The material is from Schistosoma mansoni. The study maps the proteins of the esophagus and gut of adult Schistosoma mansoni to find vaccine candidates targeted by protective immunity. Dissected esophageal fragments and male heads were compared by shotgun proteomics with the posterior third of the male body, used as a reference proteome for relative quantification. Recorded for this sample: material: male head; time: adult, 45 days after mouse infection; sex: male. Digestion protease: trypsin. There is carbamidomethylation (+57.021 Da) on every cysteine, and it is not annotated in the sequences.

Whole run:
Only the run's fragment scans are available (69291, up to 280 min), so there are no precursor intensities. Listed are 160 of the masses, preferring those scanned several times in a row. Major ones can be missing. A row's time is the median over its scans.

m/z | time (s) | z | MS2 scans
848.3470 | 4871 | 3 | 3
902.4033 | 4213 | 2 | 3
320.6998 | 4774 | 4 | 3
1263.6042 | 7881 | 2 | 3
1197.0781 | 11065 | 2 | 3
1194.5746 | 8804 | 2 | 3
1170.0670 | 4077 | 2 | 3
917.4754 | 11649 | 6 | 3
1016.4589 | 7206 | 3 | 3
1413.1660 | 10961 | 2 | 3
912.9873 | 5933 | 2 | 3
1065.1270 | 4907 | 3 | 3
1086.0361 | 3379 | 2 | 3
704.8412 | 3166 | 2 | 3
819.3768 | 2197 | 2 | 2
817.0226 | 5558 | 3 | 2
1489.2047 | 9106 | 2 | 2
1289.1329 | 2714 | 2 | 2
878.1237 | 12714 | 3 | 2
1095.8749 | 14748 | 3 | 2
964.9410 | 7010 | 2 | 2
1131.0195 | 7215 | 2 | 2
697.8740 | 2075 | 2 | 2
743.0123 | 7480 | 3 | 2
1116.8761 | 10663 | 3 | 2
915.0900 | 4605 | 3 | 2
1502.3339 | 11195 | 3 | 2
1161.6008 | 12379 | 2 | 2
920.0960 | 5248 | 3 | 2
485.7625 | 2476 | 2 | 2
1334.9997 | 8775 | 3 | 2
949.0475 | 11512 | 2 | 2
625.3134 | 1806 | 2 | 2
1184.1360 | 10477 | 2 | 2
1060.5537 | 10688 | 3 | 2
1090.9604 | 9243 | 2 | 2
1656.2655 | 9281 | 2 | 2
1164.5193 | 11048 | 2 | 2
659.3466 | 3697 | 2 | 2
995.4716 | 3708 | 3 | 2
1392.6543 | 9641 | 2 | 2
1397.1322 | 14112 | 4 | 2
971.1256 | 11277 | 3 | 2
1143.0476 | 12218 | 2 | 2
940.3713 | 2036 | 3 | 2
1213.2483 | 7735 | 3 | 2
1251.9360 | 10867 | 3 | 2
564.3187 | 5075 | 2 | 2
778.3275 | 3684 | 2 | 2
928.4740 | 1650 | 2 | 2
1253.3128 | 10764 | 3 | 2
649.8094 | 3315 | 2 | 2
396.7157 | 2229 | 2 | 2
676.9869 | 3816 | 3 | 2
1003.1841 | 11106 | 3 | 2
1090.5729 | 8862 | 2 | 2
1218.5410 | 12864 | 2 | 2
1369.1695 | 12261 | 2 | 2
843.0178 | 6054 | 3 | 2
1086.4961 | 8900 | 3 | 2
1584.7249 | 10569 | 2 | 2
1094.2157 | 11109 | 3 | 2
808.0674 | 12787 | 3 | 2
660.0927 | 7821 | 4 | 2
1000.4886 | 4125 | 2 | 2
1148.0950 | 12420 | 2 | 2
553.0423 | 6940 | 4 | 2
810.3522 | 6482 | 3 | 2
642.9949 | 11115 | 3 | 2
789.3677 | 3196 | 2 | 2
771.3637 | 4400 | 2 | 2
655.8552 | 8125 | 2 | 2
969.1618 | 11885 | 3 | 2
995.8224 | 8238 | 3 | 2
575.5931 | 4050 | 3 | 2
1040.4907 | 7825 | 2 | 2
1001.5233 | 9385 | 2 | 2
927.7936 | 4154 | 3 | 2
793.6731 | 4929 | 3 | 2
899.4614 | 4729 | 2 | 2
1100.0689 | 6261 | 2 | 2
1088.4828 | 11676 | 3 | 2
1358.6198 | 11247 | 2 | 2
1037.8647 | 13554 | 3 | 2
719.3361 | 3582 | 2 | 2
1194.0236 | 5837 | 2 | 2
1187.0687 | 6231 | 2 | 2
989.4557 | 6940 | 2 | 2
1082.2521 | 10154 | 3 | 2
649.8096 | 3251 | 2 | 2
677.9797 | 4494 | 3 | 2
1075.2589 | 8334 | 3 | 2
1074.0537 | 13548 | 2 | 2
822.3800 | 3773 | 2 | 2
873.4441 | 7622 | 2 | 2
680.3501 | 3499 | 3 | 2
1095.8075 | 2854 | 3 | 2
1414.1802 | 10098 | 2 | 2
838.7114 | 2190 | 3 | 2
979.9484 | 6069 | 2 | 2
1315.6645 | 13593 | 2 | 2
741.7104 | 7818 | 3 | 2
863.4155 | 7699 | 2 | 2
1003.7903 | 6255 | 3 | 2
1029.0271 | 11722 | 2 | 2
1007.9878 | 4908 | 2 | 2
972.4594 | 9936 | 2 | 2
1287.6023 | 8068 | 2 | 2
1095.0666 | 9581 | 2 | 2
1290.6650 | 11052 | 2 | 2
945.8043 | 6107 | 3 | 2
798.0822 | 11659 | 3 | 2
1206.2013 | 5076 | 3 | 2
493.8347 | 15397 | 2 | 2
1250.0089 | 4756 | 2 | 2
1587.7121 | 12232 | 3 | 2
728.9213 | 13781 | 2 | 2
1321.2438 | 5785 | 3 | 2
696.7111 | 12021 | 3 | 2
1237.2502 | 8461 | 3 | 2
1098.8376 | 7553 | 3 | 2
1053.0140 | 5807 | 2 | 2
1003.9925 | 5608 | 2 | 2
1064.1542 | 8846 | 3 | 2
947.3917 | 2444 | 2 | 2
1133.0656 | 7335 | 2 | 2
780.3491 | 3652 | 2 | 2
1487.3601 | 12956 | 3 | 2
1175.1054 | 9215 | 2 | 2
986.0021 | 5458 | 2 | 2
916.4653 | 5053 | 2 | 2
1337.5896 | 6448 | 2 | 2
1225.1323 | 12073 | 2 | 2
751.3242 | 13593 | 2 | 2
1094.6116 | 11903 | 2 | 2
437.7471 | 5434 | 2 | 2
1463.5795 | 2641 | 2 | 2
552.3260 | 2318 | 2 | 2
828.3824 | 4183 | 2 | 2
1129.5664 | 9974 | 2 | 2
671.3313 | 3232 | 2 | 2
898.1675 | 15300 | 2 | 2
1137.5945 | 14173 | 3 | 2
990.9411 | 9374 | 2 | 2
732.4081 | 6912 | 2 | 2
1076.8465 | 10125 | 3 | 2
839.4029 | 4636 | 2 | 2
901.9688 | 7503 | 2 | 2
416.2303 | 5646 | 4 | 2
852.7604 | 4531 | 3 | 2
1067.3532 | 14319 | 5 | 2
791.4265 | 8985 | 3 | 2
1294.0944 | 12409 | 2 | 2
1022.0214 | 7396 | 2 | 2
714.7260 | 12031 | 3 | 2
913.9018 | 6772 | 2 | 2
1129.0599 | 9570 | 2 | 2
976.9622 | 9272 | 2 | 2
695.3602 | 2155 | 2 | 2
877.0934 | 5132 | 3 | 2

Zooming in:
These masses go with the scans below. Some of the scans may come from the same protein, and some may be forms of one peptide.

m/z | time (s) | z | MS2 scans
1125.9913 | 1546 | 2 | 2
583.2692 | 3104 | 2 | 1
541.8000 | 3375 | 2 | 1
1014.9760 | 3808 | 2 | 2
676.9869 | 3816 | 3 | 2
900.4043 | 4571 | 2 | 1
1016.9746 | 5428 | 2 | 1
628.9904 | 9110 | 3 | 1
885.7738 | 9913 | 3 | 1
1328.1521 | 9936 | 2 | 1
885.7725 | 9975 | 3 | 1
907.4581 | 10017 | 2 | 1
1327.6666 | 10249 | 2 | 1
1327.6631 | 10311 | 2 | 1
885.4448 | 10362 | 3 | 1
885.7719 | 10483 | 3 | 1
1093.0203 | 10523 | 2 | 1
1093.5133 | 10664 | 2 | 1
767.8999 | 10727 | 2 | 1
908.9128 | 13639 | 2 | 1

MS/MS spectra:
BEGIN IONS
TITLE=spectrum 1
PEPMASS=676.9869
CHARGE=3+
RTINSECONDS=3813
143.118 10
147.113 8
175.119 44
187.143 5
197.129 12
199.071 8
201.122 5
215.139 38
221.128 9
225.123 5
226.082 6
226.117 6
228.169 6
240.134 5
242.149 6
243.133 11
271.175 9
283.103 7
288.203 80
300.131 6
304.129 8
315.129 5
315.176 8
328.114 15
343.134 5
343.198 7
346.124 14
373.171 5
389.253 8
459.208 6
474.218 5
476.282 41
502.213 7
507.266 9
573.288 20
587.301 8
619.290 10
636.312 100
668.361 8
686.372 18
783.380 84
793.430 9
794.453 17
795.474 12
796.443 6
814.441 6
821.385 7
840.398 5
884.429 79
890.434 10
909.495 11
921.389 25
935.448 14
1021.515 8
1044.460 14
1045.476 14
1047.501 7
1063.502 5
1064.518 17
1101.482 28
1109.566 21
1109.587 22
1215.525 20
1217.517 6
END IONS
Candidate: VKDTEIQNGCTFCSTIR, very strong
Assigned peaks:
y1 175.119
int. TI-CO 187.143
int. TI-H2O 197.129
int. TI 215.139
int. EI-H2O 225.123
b2 228.169
int. IQ 242.149
int. EI 243.133
y2-NH3 271.175
y2 288.203
int. QNG 300.131
int. DTE-H2O 328.114
b3 343.198
int. DTE 346.124
y3 389.253
int. DTEI 459.208
int. KDTE 474.218
y4 476.282
b5 573.288
y5-NH3 619.290
y5 636.312
b6-H2O 668.361
b6 686.372
y6 783.380
y7 884.429
y8 1044.460
y9 1101.482
y10 1215.525

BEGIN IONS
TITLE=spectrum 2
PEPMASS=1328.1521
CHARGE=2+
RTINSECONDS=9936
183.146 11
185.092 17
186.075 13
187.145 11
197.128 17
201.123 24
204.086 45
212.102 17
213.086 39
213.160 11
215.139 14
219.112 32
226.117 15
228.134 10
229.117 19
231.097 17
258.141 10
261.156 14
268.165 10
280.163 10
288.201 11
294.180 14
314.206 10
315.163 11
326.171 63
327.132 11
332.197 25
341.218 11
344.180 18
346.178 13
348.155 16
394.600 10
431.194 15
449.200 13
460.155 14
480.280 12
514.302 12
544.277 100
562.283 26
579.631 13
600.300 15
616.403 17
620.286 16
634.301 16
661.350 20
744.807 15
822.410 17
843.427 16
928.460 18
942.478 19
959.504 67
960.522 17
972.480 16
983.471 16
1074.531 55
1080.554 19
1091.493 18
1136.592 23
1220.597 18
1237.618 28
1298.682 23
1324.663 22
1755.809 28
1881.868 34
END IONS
Candidate: ETIFAIVTEGEDIYN(+0.98)NNDKELVK, strong
Assigned peaks:
b2-H2O 213.086
b2 231.097
int. IVT 314.206
b3-H2O 326.171
int. IFA 332.197
b3 344.180
b5-H2O 544.277
b5 562.283
y5 616.403
y8-NH3 942.478
y8 959.504
y9 1074.531
y10-NH3 1220.597
y10 1237.618
y16 1881.868

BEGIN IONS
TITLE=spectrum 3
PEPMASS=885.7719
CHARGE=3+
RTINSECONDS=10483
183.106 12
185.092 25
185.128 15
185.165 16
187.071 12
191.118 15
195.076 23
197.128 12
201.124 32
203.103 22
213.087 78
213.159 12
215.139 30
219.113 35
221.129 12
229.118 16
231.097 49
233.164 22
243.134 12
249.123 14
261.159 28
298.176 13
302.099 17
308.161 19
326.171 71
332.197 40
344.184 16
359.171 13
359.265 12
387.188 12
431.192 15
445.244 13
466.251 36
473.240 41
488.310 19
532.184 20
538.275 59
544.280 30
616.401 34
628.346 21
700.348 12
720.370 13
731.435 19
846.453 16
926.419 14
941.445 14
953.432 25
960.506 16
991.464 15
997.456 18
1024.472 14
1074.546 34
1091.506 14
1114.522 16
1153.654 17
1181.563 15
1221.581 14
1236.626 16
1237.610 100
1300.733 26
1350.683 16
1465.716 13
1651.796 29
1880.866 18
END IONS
Same neutral mass as scan 2, in a different charge state, but 9 min later. A modification may sit on another residue here, which would move the fragments between the two sites. Shared peaks include scan 2's b2, b3, y5, y9 and y10.
Candidate: ETIFAIVTEGEDIYNNN(+0.98)DKELVK, strong; ETIFAIVTEGEDIYNN(+0.98)NDKELVK, very weak
Localization is not certain.
Assigned peaks (first sequence):
int. AI 185.128
int. IV-CO 185.165
int. EG 187.071
int. FA-CO 191.118
int. TI-H2O 197.128
int. VT 201.124
a2 203.103
b2-H2O 213.087
int. IV 213.159
int. TI 215.139
int. FA 219.113
int. DI 229.118
b2 231.097
int. IF-CO 233.164
int. EL 243.134
int. IF 261.159
int. GED 302.099
b3-H2O 326.171
int. IFA 332.197
b3 344.184
y3 359.265
int. VTEG 387.188
b4-H2O 473.240
y4 488.310
b5-H2O 544.280
y5 616.401
y6 731.435
y7 846.453
y16(2+) 941.445
y8 960.506
y9 1074.546
y10 1237.610
y11 1350.683
y12 1465.716
y14 1651.796

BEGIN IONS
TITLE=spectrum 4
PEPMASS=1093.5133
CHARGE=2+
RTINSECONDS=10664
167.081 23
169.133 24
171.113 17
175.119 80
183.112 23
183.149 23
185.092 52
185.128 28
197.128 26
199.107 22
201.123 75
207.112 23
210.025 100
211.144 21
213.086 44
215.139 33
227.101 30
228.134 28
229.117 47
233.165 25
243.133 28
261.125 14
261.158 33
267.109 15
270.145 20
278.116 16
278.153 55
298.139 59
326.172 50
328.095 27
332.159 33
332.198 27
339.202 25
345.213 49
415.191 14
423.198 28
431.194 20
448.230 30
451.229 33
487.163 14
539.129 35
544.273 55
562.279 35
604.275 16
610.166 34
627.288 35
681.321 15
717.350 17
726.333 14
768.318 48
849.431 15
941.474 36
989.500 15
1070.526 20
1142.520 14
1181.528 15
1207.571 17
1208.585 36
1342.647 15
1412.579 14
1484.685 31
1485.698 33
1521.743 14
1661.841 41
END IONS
Candidate: unassigned

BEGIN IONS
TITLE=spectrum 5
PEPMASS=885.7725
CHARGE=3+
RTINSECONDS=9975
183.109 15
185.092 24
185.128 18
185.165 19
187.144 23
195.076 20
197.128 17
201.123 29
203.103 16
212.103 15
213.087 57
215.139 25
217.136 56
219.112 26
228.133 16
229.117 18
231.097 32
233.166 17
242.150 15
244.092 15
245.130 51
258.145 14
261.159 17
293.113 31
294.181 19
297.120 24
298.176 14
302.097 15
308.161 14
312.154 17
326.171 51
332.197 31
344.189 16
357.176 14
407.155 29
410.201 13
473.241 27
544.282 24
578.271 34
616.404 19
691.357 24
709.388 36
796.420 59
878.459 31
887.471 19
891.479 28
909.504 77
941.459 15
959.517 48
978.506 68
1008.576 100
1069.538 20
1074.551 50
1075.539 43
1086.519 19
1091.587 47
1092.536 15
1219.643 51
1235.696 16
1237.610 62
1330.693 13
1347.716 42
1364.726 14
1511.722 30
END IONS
The same precursor as scan 3, but 8 min earlier. A modification may sit on another residue here, which would move the fragments between the two sites. The peaks in common include that scan's b2, y5, y9 and y10.
Candidate: ETIFAIVTEGEDIYN(+0.98)NNDKELVK, weak
Assigned peaks:
a2 203.103
b2-H2O 213.087
b2 231.097
int. GED 302.097
b3-H2O 326.171
int. IFA 332.197
b4-H2O 473.241
b5-H2O 544.282
y5 616.404
y8 959.517
y9 1074.551
y10 1237.610

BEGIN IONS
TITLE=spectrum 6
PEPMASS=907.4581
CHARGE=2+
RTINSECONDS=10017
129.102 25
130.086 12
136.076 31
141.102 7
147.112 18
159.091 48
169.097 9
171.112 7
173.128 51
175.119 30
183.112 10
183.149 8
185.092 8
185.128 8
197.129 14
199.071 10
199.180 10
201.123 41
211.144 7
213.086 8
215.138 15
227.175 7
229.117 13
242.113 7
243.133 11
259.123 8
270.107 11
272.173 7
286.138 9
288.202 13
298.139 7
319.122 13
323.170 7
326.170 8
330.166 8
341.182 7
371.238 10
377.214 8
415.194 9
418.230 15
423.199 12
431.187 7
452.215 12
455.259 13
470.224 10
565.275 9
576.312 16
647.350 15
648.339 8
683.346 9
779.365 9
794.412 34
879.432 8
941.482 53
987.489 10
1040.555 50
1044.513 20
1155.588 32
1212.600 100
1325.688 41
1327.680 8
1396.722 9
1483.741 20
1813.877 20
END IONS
Candidate: TVESALGDVFFAAQTTR selected as M+1, strong
Assigned peaks:
int. LG 171.112
a2 173.128
y1 175.119
b2-H2O 183.112
int. AL 185.128
b2 201.123
int. VE 229.117
int. LGD 286.138
b3 330.166
y3 377.214
b5-H2O 470.224
y5 576.312
y6 647.350
y7 794.412
y8 941.482
y9 1040.555
y10 1155.588
y11 1212.600
y12 1325.688
y13 1396.722
y14 1483.741

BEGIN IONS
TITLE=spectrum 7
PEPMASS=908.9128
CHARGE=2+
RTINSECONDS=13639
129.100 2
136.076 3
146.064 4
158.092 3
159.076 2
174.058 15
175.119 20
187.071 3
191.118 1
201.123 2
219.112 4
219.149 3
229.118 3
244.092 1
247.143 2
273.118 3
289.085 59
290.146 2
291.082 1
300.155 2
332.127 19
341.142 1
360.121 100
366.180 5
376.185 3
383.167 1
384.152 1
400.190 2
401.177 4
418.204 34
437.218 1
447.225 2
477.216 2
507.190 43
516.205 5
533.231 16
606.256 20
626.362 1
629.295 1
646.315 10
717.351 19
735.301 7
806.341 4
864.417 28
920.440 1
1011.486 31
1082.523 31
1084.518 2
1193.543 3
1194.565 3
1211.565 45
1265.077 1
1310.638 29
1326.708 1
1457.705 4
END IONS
Candidate: (+42.01)-MDAFVEAFFAIDQDR, very strong
Assigned peaks:
a1 146.064
y1-NH3 158.092
int. DA-CO 159.076
b1 174.058
y1 175.119
int. DA 187.071
int. AF-CO 191.118
int. VE-CO 201.123
int. AF 219.112
int. FV-CO 219.149
int. VE 229.118
int. DQ 244.092
int. FV 247.143
y2-NH3 273.118
b2 289.085
y2 290.146
int. VEA 300.155
a3 332.127
b3 360.121
int. AFF 366.180
int. FVE 376.185
y3-H2O 400.190
y3-NH3 401.177
y3 418.204
int. AFFA 437.218
int. AFVE 447.225
b4 507.190
y4-NH3 516.205
y4 533.231
b5 606.256
y5 646.315
y6 717.351
b6 735.301
b7 806.341
y7 864.417
y8 1011.486
y9 1082.523
y10 1211.565
y11 1310.638
y12 1457.705

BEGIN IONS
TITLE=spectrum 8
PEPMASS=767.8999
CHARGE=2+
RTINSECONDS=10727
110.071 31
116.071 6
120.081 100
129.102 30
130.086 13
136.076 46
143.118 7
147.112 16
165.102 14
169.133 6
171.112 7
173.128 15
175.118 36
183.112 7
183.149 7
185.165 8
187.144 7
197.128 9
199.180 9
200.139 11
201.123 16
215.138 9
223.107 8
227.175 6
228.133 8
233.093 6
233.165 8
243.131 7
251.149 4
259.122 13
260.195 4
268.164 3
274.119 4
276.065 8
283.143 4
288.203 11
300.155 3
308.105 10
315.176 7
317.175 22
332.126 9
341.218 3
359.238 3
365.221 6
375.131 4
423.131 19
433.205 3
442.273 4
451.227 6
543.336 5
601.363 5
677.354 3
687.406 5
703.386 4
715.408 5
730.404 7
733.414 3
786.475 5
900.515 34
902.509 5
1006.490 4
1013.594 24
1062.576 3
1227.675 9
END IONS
Candidate: FCDVLGLELEALR, very strong
Assigned peaks:
imm F 120.081
y1 175.118
y2 288.203
int. GLE 300.155
b2 308.105
y3 359.238
int. CDV 375.131
b3 423.131
y5 601.363
y6 730.404
y8 900.515
y9 1013.594

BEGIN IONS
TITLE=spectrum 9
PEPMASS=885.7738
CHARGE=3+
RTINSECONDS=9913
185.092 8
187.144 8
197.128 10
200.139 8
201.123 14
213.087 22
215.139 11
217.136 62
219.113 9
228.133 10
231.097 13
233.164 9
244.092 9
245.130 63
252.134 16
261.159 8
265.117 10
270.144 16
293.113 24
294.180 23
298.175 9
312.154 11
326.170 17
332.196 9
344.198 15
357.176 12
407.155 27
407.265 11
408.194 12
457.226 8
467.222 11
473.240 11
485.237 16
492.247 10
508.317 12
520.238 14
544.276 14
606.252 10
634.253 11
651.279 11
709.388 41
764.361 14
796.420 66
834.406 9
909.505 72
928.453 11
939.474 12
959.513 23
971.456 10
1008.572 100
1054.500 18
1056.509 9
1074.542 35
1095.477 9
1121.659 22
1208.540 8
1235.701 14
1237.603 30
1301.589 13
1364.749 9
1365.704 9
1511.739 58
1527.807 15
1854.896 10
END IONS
The same precursor as scan 3, but 10 min earlier. A modification may sit on another residue here, which would move the fragments between the two sites. Recurring here: scan 3's b2, y9 and y10.
Candidate: ETIFAIVTEGEDIYN(+0.98)NNDKELVK, weak
Assigned peaks:
b2-H2O 213.087
b2 231.097
b3-H2O 326.170
b4-H2O 473.240
b5-H2O 544.276
y8 959.513
y9 1074.542
y10 1237.603

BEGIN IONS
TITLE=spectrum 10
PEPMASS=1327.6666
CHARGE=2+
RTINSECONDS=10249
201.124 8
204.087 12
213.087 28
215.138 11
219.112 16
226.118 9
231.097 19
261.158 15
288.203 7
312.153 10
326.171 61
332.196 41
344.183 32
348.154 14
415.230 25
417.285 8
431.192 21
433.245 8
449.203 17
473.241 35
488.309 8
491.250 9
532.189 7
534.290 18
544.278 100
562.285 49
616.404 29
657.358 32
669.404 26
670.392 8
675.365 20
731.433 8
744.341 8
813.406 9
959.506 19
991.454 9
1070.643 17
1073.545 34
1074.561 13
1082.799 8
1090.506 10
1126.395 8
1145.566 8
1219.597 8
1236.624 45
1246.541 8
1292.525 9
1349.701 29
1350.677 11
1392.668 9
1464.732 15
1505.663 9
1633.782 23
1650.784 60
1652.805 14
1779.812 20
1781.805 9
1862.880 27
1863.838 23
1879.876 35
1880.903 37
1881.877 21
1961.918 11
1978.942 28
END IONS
Relative to scan 2, this peptide measures about 0.97 Da lighter. The peaks in common include scan 2's b2, b3, b5, y5 and y8. Shifted by that mass: that scan's y9 to 1073.545, y10 to 1236.624, y16 to 1880.903.
Candidate: ETIFAIVTEGEDIYNNNDKELVK, very strong
Assigned peaks:
int. VT 201.124
b2-H2O 213.087
int. TI 215.138
int. FA 219.112
b2 231.097
int. IF 261.158
b3-H2O 326.171
int. IFA 332.196
b3 344.183
int. TIFA 433.245
b4-H2O 473.241
y4 488.309
b4 491.250
a5 534.290
b5-H2O 544.278
b5 562.285
y5 616.404
b6-H2O 657.358
b6 675.365
y6 731.433
y8 959.506
y9 1073.545
y10-NH3 1219.597
y10 1236.624
y11 1349.701
y12 1464.732
y14-NH3 1633.782
y14 1650.784
y15 1779.812
y16-H2O 1862.880
y16-NH3 1863.838
y16 1880.903
y17-H2O 1961.918

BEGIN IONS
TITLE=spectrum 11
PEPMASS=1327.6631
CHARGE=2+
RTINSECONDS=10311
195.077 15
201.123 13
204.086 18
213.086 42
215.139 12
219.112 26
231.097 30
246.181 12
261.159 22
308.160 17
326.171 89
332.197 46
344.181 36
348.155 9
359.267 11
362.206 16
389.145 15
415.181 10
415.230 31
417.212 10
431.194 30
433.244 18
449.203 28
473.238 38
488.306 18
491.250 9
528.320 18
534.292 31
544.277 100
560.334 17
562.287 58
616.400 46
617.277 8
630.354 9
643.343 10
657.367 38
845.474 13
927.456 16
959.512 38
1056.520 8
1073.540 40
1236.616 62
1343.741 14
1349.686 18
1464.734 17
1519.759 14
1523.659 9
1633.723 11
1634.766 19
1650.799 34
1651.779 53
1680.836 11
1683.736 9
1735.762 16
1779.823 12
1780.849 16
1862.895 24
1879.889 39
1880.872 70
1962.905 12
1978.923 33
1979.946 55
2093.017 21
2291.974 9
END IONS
Same precursor as scan 10. The peaks in common include scan 10's y8, y9, y10, y11, y12, y14, y15 and y16.
Candidate: ETIFAIVTEGEDIYNNNDKELVK, very strong
Assigned peaks:
int. VT 201.123
b2-H2O 213.086
int. TI 215.139
int. FA 219.112
b2 231.097
y2 246.181
int. IF 261.159
b3-H2O 326.171
int. IFA 332.197
b3 344.181
y3 359.267
int. TIF 362.206
int. GEDI 415.181
int. TIFA 433.244
b4-H2O 473.238
y4 488.306
b4 491.250
a5 534.292
b5-H2O 544.277
b5 562.287
y5 616.400
b6-H2O 657.367
y7 845.474
y8 959.512
y9-NH3 1056.520
y9 1073.540
y10 1236.616
y11 1349.686
y12 1464.734
y14 1650.799
y15 1779.823
y16-H2O 1862.895
y16 1880.872
y17-NH3 1962.905
y17 1979.946
y18 2093.017

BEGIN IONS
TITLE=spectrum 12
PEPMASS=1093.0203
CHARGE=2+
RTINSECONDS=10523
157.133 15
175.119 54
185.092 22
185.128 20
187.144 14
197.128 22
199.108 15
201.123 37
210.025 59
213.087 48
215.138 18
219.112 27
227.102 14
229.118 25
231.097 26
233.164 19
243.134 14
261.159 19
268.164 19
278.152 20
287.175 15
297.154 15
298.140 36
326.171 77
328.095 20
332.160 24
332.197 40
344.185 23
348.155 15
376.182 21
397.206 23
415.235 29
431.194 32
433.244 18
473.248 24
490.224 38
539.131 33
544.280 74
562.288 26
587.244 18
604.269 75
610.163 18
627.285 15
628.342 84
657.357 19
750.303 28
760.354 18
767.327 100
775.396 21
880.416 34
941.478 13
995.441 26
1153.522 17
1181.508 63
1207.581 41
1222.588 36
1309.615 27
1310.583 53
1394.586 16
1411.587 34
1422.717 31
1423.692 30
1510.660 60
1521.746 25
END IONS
Against scan 11, the neutral mass is about 469.29 Da lighter. Shared peaks include that scan's b2, b3 and b5. Shifted by that mass: scan 11's y7 to 376.182 (y3 here), y8 to 490.224 (y4 here), y9 to 604.269 (y5 here), y10 to 767.327 (y6 here), y11 to 880.416 (y7 here).
Candidate: ETIFAIVTEGEDIYNNNDK, very strong
Assigned peaks:
int. AI-CO 157.133
int. AI 185.128
int. TI-CO 187.144
int. TI-H2O 197.128
int. VT 201.123
b2-H2O 213.087
int. TI 215.138
int. FA 219.112
int. DI 229.118
b2 231.097
int. IF-CO 233.164
int. IF 261.159
b3-H2O 326.171
int. IFA 332.197
b3 344.185
y3 376.182
int. TIFA 433.244
y4 490.224
b5-H2O 544.280
b5 562.288
y5-NH3 587.244
y5 604.269
b6-H2O 657.357
y6-NH3 750.303
y6 767.327
y7 880.416
y8 995.441
y10 1181.508
y12-NH3 1394.586
y12 1411.587
y13 1510.660

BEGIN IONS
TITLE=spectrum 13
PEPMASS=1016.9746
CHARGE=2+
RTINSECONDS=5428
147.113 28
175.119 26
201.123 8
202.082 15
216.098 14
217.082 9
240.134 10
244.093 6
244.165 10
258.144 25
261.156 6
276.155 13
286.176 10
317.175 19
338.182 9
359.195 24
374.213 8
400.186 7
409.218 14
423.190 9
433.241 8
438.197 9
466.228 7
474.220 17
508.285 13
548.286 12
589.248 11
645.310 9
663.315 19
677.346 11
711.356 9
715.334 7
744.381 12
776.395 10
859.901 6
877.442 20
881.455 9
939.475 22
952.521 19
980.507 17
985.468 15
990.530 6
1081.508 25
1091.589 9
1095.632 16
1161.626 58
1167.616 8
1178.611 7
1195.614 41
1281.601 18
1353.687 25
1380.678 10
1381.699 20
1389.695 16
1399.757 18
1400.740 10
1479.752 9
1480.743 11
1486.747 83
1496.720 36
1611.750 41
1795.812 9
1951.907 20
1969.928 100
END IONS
Candidate: SNTDEPPNSTITIDCLQK, very strong
Assigned peaks:
y1 147.113
b2 202.082
y2-NH3 258.144
int. PNST 400.186
int. EPPN 438.197
y4 548.286
y5-H2O 645.310
y5 663.315
y6 776.395
y7 877.442
y8 990.530
y9 1091.589
y10 1178.611
y12 1389.695
y13 1486.747

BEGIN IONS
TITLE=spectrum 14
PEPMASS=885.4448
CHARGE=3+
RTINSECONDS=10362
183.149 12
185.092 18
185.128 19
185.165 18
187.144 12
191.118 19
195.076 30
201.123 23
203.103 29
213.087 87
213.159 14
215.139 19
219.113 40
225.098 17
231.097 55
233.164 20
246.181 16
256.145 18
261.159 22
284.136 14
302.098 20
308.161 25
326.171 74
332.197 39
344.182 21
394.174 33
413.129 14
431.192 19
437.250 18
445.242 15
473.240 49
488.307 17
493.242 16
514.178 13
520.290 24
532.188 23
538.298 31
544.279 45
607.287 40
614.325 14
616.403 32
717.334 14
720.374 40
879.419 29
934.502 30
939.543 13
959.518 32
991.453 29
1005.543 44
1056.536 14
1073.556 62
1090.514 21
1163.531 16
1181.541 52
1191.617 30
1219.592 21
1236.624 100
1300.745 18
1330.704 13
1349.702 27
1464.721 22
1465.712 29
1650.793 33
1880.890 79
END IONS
Same neutral mass as scan 11, at another charge. Shared peaks include scan 11's y5, y8, y9, y10, y11, y12, y14 and y16.
Candidate: ETIFAIVTEGEDIYNNNDKELVK, very strong
Assigned peaks:
int. AI 185.128
int. IV-CO 185.165
int. TI-CO 187.144
int. FA-CO 191.118
int. VT 201.123
a2 203.103
b2-H2O 213.087
int. IV 213.159
int. TI 215.139
int. FA 219.113
b2 231.097
int. IF-CO 233.164
y2 246.181
int. IF 261.159
int. GED 302.098
b3-H2O 326.171
int. IFA 332.197
b3 344.182
b4-H2O 473.240
y4 488.307
b5-H2O 544.279
y5 616.403
y8 959.518
y9-NH3 1056.536
y9 1073.556
y10-NH3 1219.592
y10 1236.624
y11 1349.702
y12 1464.721
y12 iso1 1465.712
y14 1650.793
y16 1880.890

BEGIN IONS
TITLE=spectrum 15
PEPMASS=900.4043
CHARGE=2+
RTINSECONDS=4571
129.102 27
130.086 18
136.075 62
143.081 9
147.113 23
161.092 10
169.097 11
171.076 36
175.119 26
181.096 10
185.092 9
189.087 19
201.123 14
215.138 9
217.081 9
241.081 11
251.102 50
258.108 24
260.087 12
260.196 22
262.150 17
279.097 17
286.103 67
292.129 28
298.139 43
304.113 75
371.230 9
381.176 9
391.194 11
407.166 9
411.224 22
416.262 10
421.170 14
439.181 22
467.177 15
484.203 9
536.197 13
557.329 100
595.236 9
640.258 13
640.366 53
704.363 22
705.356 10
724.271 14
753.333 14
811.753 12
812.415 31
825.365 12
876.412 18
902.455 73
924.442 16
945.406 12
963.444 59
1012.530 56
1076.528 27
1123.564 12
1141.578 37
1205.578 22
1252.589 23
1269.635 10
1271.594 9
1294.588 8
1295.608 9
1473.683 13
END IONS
Candidate: STDYQEISGDM(+15.99)PAELK, very strong
Assigned peaks:
y1-H2O 129.102
y1-NH3 130.086
imm Y 136.075
y1 147.113
a2 161.092
int. PA 169.097
b2-H2O 171.076
b2 189.087
int. IS 201.123
int. TD 217.081
int. DY-CO 251.102
int. QE 258.108
int. SGD 260.087
y2 260.196
int. DY 279.097
b3-H2O 286.103
int. YQ 292.129
int. PAE 298.139
b3 304.113
y3-H2O 371.230
int. PAEL 411.224
int. YQE 421.170
a4 439.181
b4 467.177
int. DYQE 536.197
y5 557.329
b5 595.236
y6-CH4SO 640.366
y6 704.363
b6 724.271
y8-CH4SO 812.415
y8 876.412
y9 963.444
y10-CH4SO 1012.530
y10 1076.528
y11-CH4SO 1141.578
y11 1205.578
y12-CH4SO 1269.635

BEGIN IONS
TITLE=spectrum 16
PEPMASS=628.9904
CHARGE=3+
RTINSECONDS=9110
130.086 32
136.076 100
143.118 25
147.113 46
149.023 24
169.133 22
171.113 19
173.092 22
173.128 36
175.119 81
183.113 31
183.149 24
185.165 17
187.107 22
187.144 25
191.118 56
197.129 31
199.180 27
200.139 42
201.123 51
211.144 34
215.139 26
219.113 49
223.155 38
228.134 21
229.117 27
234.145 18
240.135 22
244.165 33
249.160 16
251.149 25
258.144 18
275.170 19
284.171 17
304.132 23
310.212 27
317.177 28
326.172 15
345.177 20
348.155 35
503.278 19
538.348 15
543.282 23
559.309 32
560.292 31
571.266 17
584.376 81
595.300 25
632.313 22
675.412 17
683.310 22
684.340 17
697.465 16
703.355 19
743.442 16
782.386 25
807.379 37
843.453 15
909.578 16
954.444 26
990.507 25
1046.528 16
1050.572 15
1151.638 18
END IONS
Candidate: VPSHFDVISCLNLLDR, moderate
Assigned peaks:
a2 169.133
y1 175.119
b2 197.129
b6 683.310
y6 743.442
b7 782.386
y8 990.507

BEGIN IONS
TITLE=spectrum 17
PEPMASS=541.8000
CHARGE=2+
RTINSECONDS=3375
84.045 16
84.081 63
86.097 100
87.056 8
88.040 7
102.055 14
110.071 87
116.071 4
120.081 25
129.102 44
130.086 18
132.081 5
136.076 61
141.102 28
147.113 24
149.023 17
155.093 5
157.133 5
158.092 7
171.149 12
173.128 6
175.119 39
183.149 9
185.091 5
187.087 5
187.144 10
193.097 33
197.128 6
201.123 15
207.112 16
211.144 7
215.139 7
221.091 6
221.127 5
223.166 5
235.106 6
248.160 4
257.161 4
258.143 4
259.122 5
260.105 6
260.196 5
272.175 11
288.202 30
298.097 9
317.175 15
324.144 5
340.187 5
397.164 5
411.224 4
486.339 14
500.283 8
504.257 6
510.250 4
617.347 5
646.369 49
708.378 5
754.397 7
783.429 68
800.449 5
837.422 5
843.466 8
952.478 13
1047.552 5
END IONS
Candidate: LWHCVIVR, very strong
Assigned peaks:
imm L/I 86.097
imm H 110.071
y1-NH3 158.092
y1 175.119
y2-NH3 257.161
a2 272.175
int. HCV 397.164
y4 486.339
int. HCVI 510.250
y5 646.369
y6 783.429
y7-NH3 952.478

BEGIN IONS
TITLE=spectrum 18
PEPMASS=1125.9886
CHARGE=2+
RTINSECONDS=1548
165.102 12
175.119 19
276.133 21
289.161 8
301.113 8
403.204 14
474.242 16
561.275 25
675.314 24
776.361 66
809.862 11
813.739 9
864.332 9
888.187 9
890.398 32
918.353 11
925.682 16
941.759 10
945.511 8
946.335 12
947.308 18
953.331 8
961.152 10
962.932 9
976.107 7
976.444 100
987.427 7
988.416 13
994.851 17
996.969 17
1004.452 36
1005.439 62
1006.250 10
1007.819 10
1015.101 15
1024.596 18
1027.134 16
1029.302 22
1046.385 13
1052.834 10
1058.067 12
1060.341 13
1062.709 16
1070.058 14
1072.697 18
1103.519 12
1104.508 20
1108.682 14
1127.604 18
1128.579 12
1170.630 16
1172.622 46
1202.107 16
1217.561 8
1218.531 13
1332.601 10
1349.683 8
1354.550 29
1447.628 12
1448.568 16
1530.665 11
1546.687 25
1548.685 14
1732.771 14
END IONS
Candidate: FQEN(+0.98)GQTNNNVNNTNSANNR, weak; FQENGQTNN(+0.98)NVNNTNSANNR, very weak; FQENGQTNNN(+0.98)VNNTNSANNR, very weak; FQENGQ(+0.98)TNNNVNNTNSANNR, very weak
Localization is not certain.
Assigned peaks (first sequence):
y1 175.119
b2 276.133
y2 289.161
int. N(+0.98)GQ 301.113
y3 403.204
y4 474.242
y5 561.275
y6 675.314
y7 776.361
y8 890.398
y9-NH3 987.427
y18(2+) 988.416
y9 1004.452
y10 1103.519
y11 1217.561
y14 1546.687

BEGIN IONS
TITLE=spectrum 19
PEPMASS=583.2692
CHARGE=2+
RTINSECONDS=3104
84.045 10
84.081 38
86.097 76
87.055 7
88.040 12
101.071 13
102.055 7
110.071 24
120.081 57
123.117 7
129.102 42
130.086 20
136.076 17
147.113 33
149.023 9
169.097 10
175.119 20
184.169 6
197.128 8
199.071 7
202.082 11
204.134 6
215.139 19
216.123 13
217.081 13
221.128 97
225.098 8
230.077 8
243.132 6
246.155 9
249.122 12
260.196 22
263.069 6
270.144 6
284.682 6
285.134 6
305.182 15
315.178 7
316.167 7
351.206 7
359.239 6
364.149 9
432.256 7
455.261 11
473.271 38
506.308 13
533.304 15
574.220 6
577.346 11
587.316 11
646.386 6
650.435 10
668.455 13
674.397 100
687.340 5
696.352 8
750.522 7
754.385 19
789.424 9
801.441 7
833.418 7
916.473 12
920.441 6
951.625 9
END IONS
Candidate: NDM(+15.99)DPAFIAR, very strong
Assigned peaks:
imm L/I 86.097
a1 87.055
imm D 88.040
imm F 120.081
y1 175.119
a2 202.082
b2 230.077
y2 246.155
int. PAF 316.167
y3 359.239
y4 506.308
y5 577.346
y6 674.397
y7 789.424

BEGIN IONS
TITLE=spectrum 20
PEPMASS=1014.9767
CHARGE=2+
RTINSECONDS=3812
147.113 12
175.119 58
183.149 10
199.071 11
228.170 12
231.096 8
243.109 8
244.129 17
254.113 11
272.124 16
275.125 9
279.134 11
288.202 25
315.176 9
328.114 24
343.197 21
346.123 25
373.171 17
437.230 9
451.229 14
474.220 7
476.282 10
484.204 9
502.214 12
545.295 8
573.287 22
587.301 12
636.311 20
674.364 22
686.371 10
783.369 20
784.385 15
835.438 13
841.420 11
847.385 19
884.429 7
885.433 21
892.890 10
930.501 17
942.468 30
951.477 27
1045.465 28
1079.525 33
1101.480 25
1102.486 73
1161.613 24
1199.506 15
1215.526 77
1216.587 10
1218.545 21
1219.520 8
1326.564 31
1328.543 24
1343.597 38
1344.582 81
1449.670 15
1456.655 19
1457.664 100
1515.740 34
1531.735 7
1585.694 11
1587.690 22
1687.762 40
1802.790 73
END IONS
The same neutral mass as scan 1, in a different charge state and at about the same time. Recurring here: that scan's b6, y1, y2, y4, y5, y7, y9 and y10.
Candidate: VKDTEIQNGCTFCSTIR, very strong
Assigned peaks:
y1 175.119
b2 228.170
y2 288.202
int. DTE-H2O 328.114
b3 343.197
int. DTE 346.123
int. KDTE 474.220
y4 476.282
a5 545.295
b5 573.287
y5 636.311
b6 686.371
y7 884.429
y9 1101.480
y10 1215.526
y11-NH3 1326.564
y12 1456.655
y13 1585.694

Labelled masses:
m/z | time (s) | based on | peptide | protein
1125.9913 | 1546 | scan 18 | FQEN(+0.98)GQTNNNVNNTNSANNR (site uncertain) | SmTAL7
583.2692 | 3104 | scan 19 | NDM(+15.99)DPAFIAR | SmTAL7
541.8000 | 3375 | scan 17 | LWHCVIVR | SmTAL7
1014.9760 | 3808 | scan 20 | VKDTEIQNGCTFCSTIR | UPAR/Ly6 domain-containing protein (A0A3Q0KD07)
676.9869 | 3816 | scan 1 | VKDTEIQNGCTFCSTIR | UPAR/Ly6 domain-containing protein (A0A3Q0KD07)
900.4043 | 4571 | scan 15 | STDYQEISGDM(+15.99)PAELK | SmTAL7
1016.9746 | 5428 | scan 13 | SNTDEPPNSTITIDCLQK | EPS8 spectrin-like domain-containing protein (A0A5K4FF45)
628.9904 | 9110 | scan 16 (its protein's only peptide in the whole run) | VPSHFDVISCLNLLDR (uncertain) | DREV protein-like protein (Q15ER9), if the peptide is right (rests on one peptide)
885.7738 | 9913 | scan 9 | ETIFAIVTEGEDIYN(+0.98)NNDKELVK (uncertain) | SmTAL7, if the peptide is right
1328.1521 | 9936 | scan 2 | ETIFAIVTEGEDIYN(+0.98)NNDKELVK | SmTAL7
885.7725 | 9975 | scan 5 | ETIFAIVTEGEDIYN(+0.98)NNDKELVK (uncertain) | SmTAL7, if the peptide is right
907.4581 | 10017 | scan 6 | TVESALGDVFFAAQTTR selected as M+1 | Aldehyde dehydrogenase,putative (G4LWI3)
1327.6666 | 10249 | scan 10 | ETIFAIVTEGEDIYNNNDKELVK | SmTAL7
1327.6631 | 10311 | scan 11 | ETIFAIVTEGEDIYNNNDKELVK | SmTAL7
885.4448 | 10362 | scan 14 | ETIFAIVTEGEDIYNNNDKELVK | SmTAL7
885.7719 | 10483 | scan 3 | ETIFAIVTEGEDIYNNN(+0.98)DKELVK (site uncertain) | SmTAL7
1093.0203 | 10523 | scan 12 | ETIFAIVTEGEDIYNNNDK | SmTAL7
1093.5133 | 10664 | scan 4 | no label | -
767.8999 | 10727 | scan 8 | FCDVLGLELEALR | SmTAL7
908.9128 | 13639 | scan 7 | (+42.01)-MDAFVEAFFAIDQDR | SmTAL7

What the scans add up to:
- Scans 2, 3, 7, 8, 10, 11, 12, 14, 15, 17, 18 and 19: 8 peptides of Tegumental antigen (SmTAL7, I4EC26). These scans cover residues 4-18, 34-43, 61-73, 98-117, 125-163 and 176-183 of its 215 residues. Scans 5 and 9 may belong here too.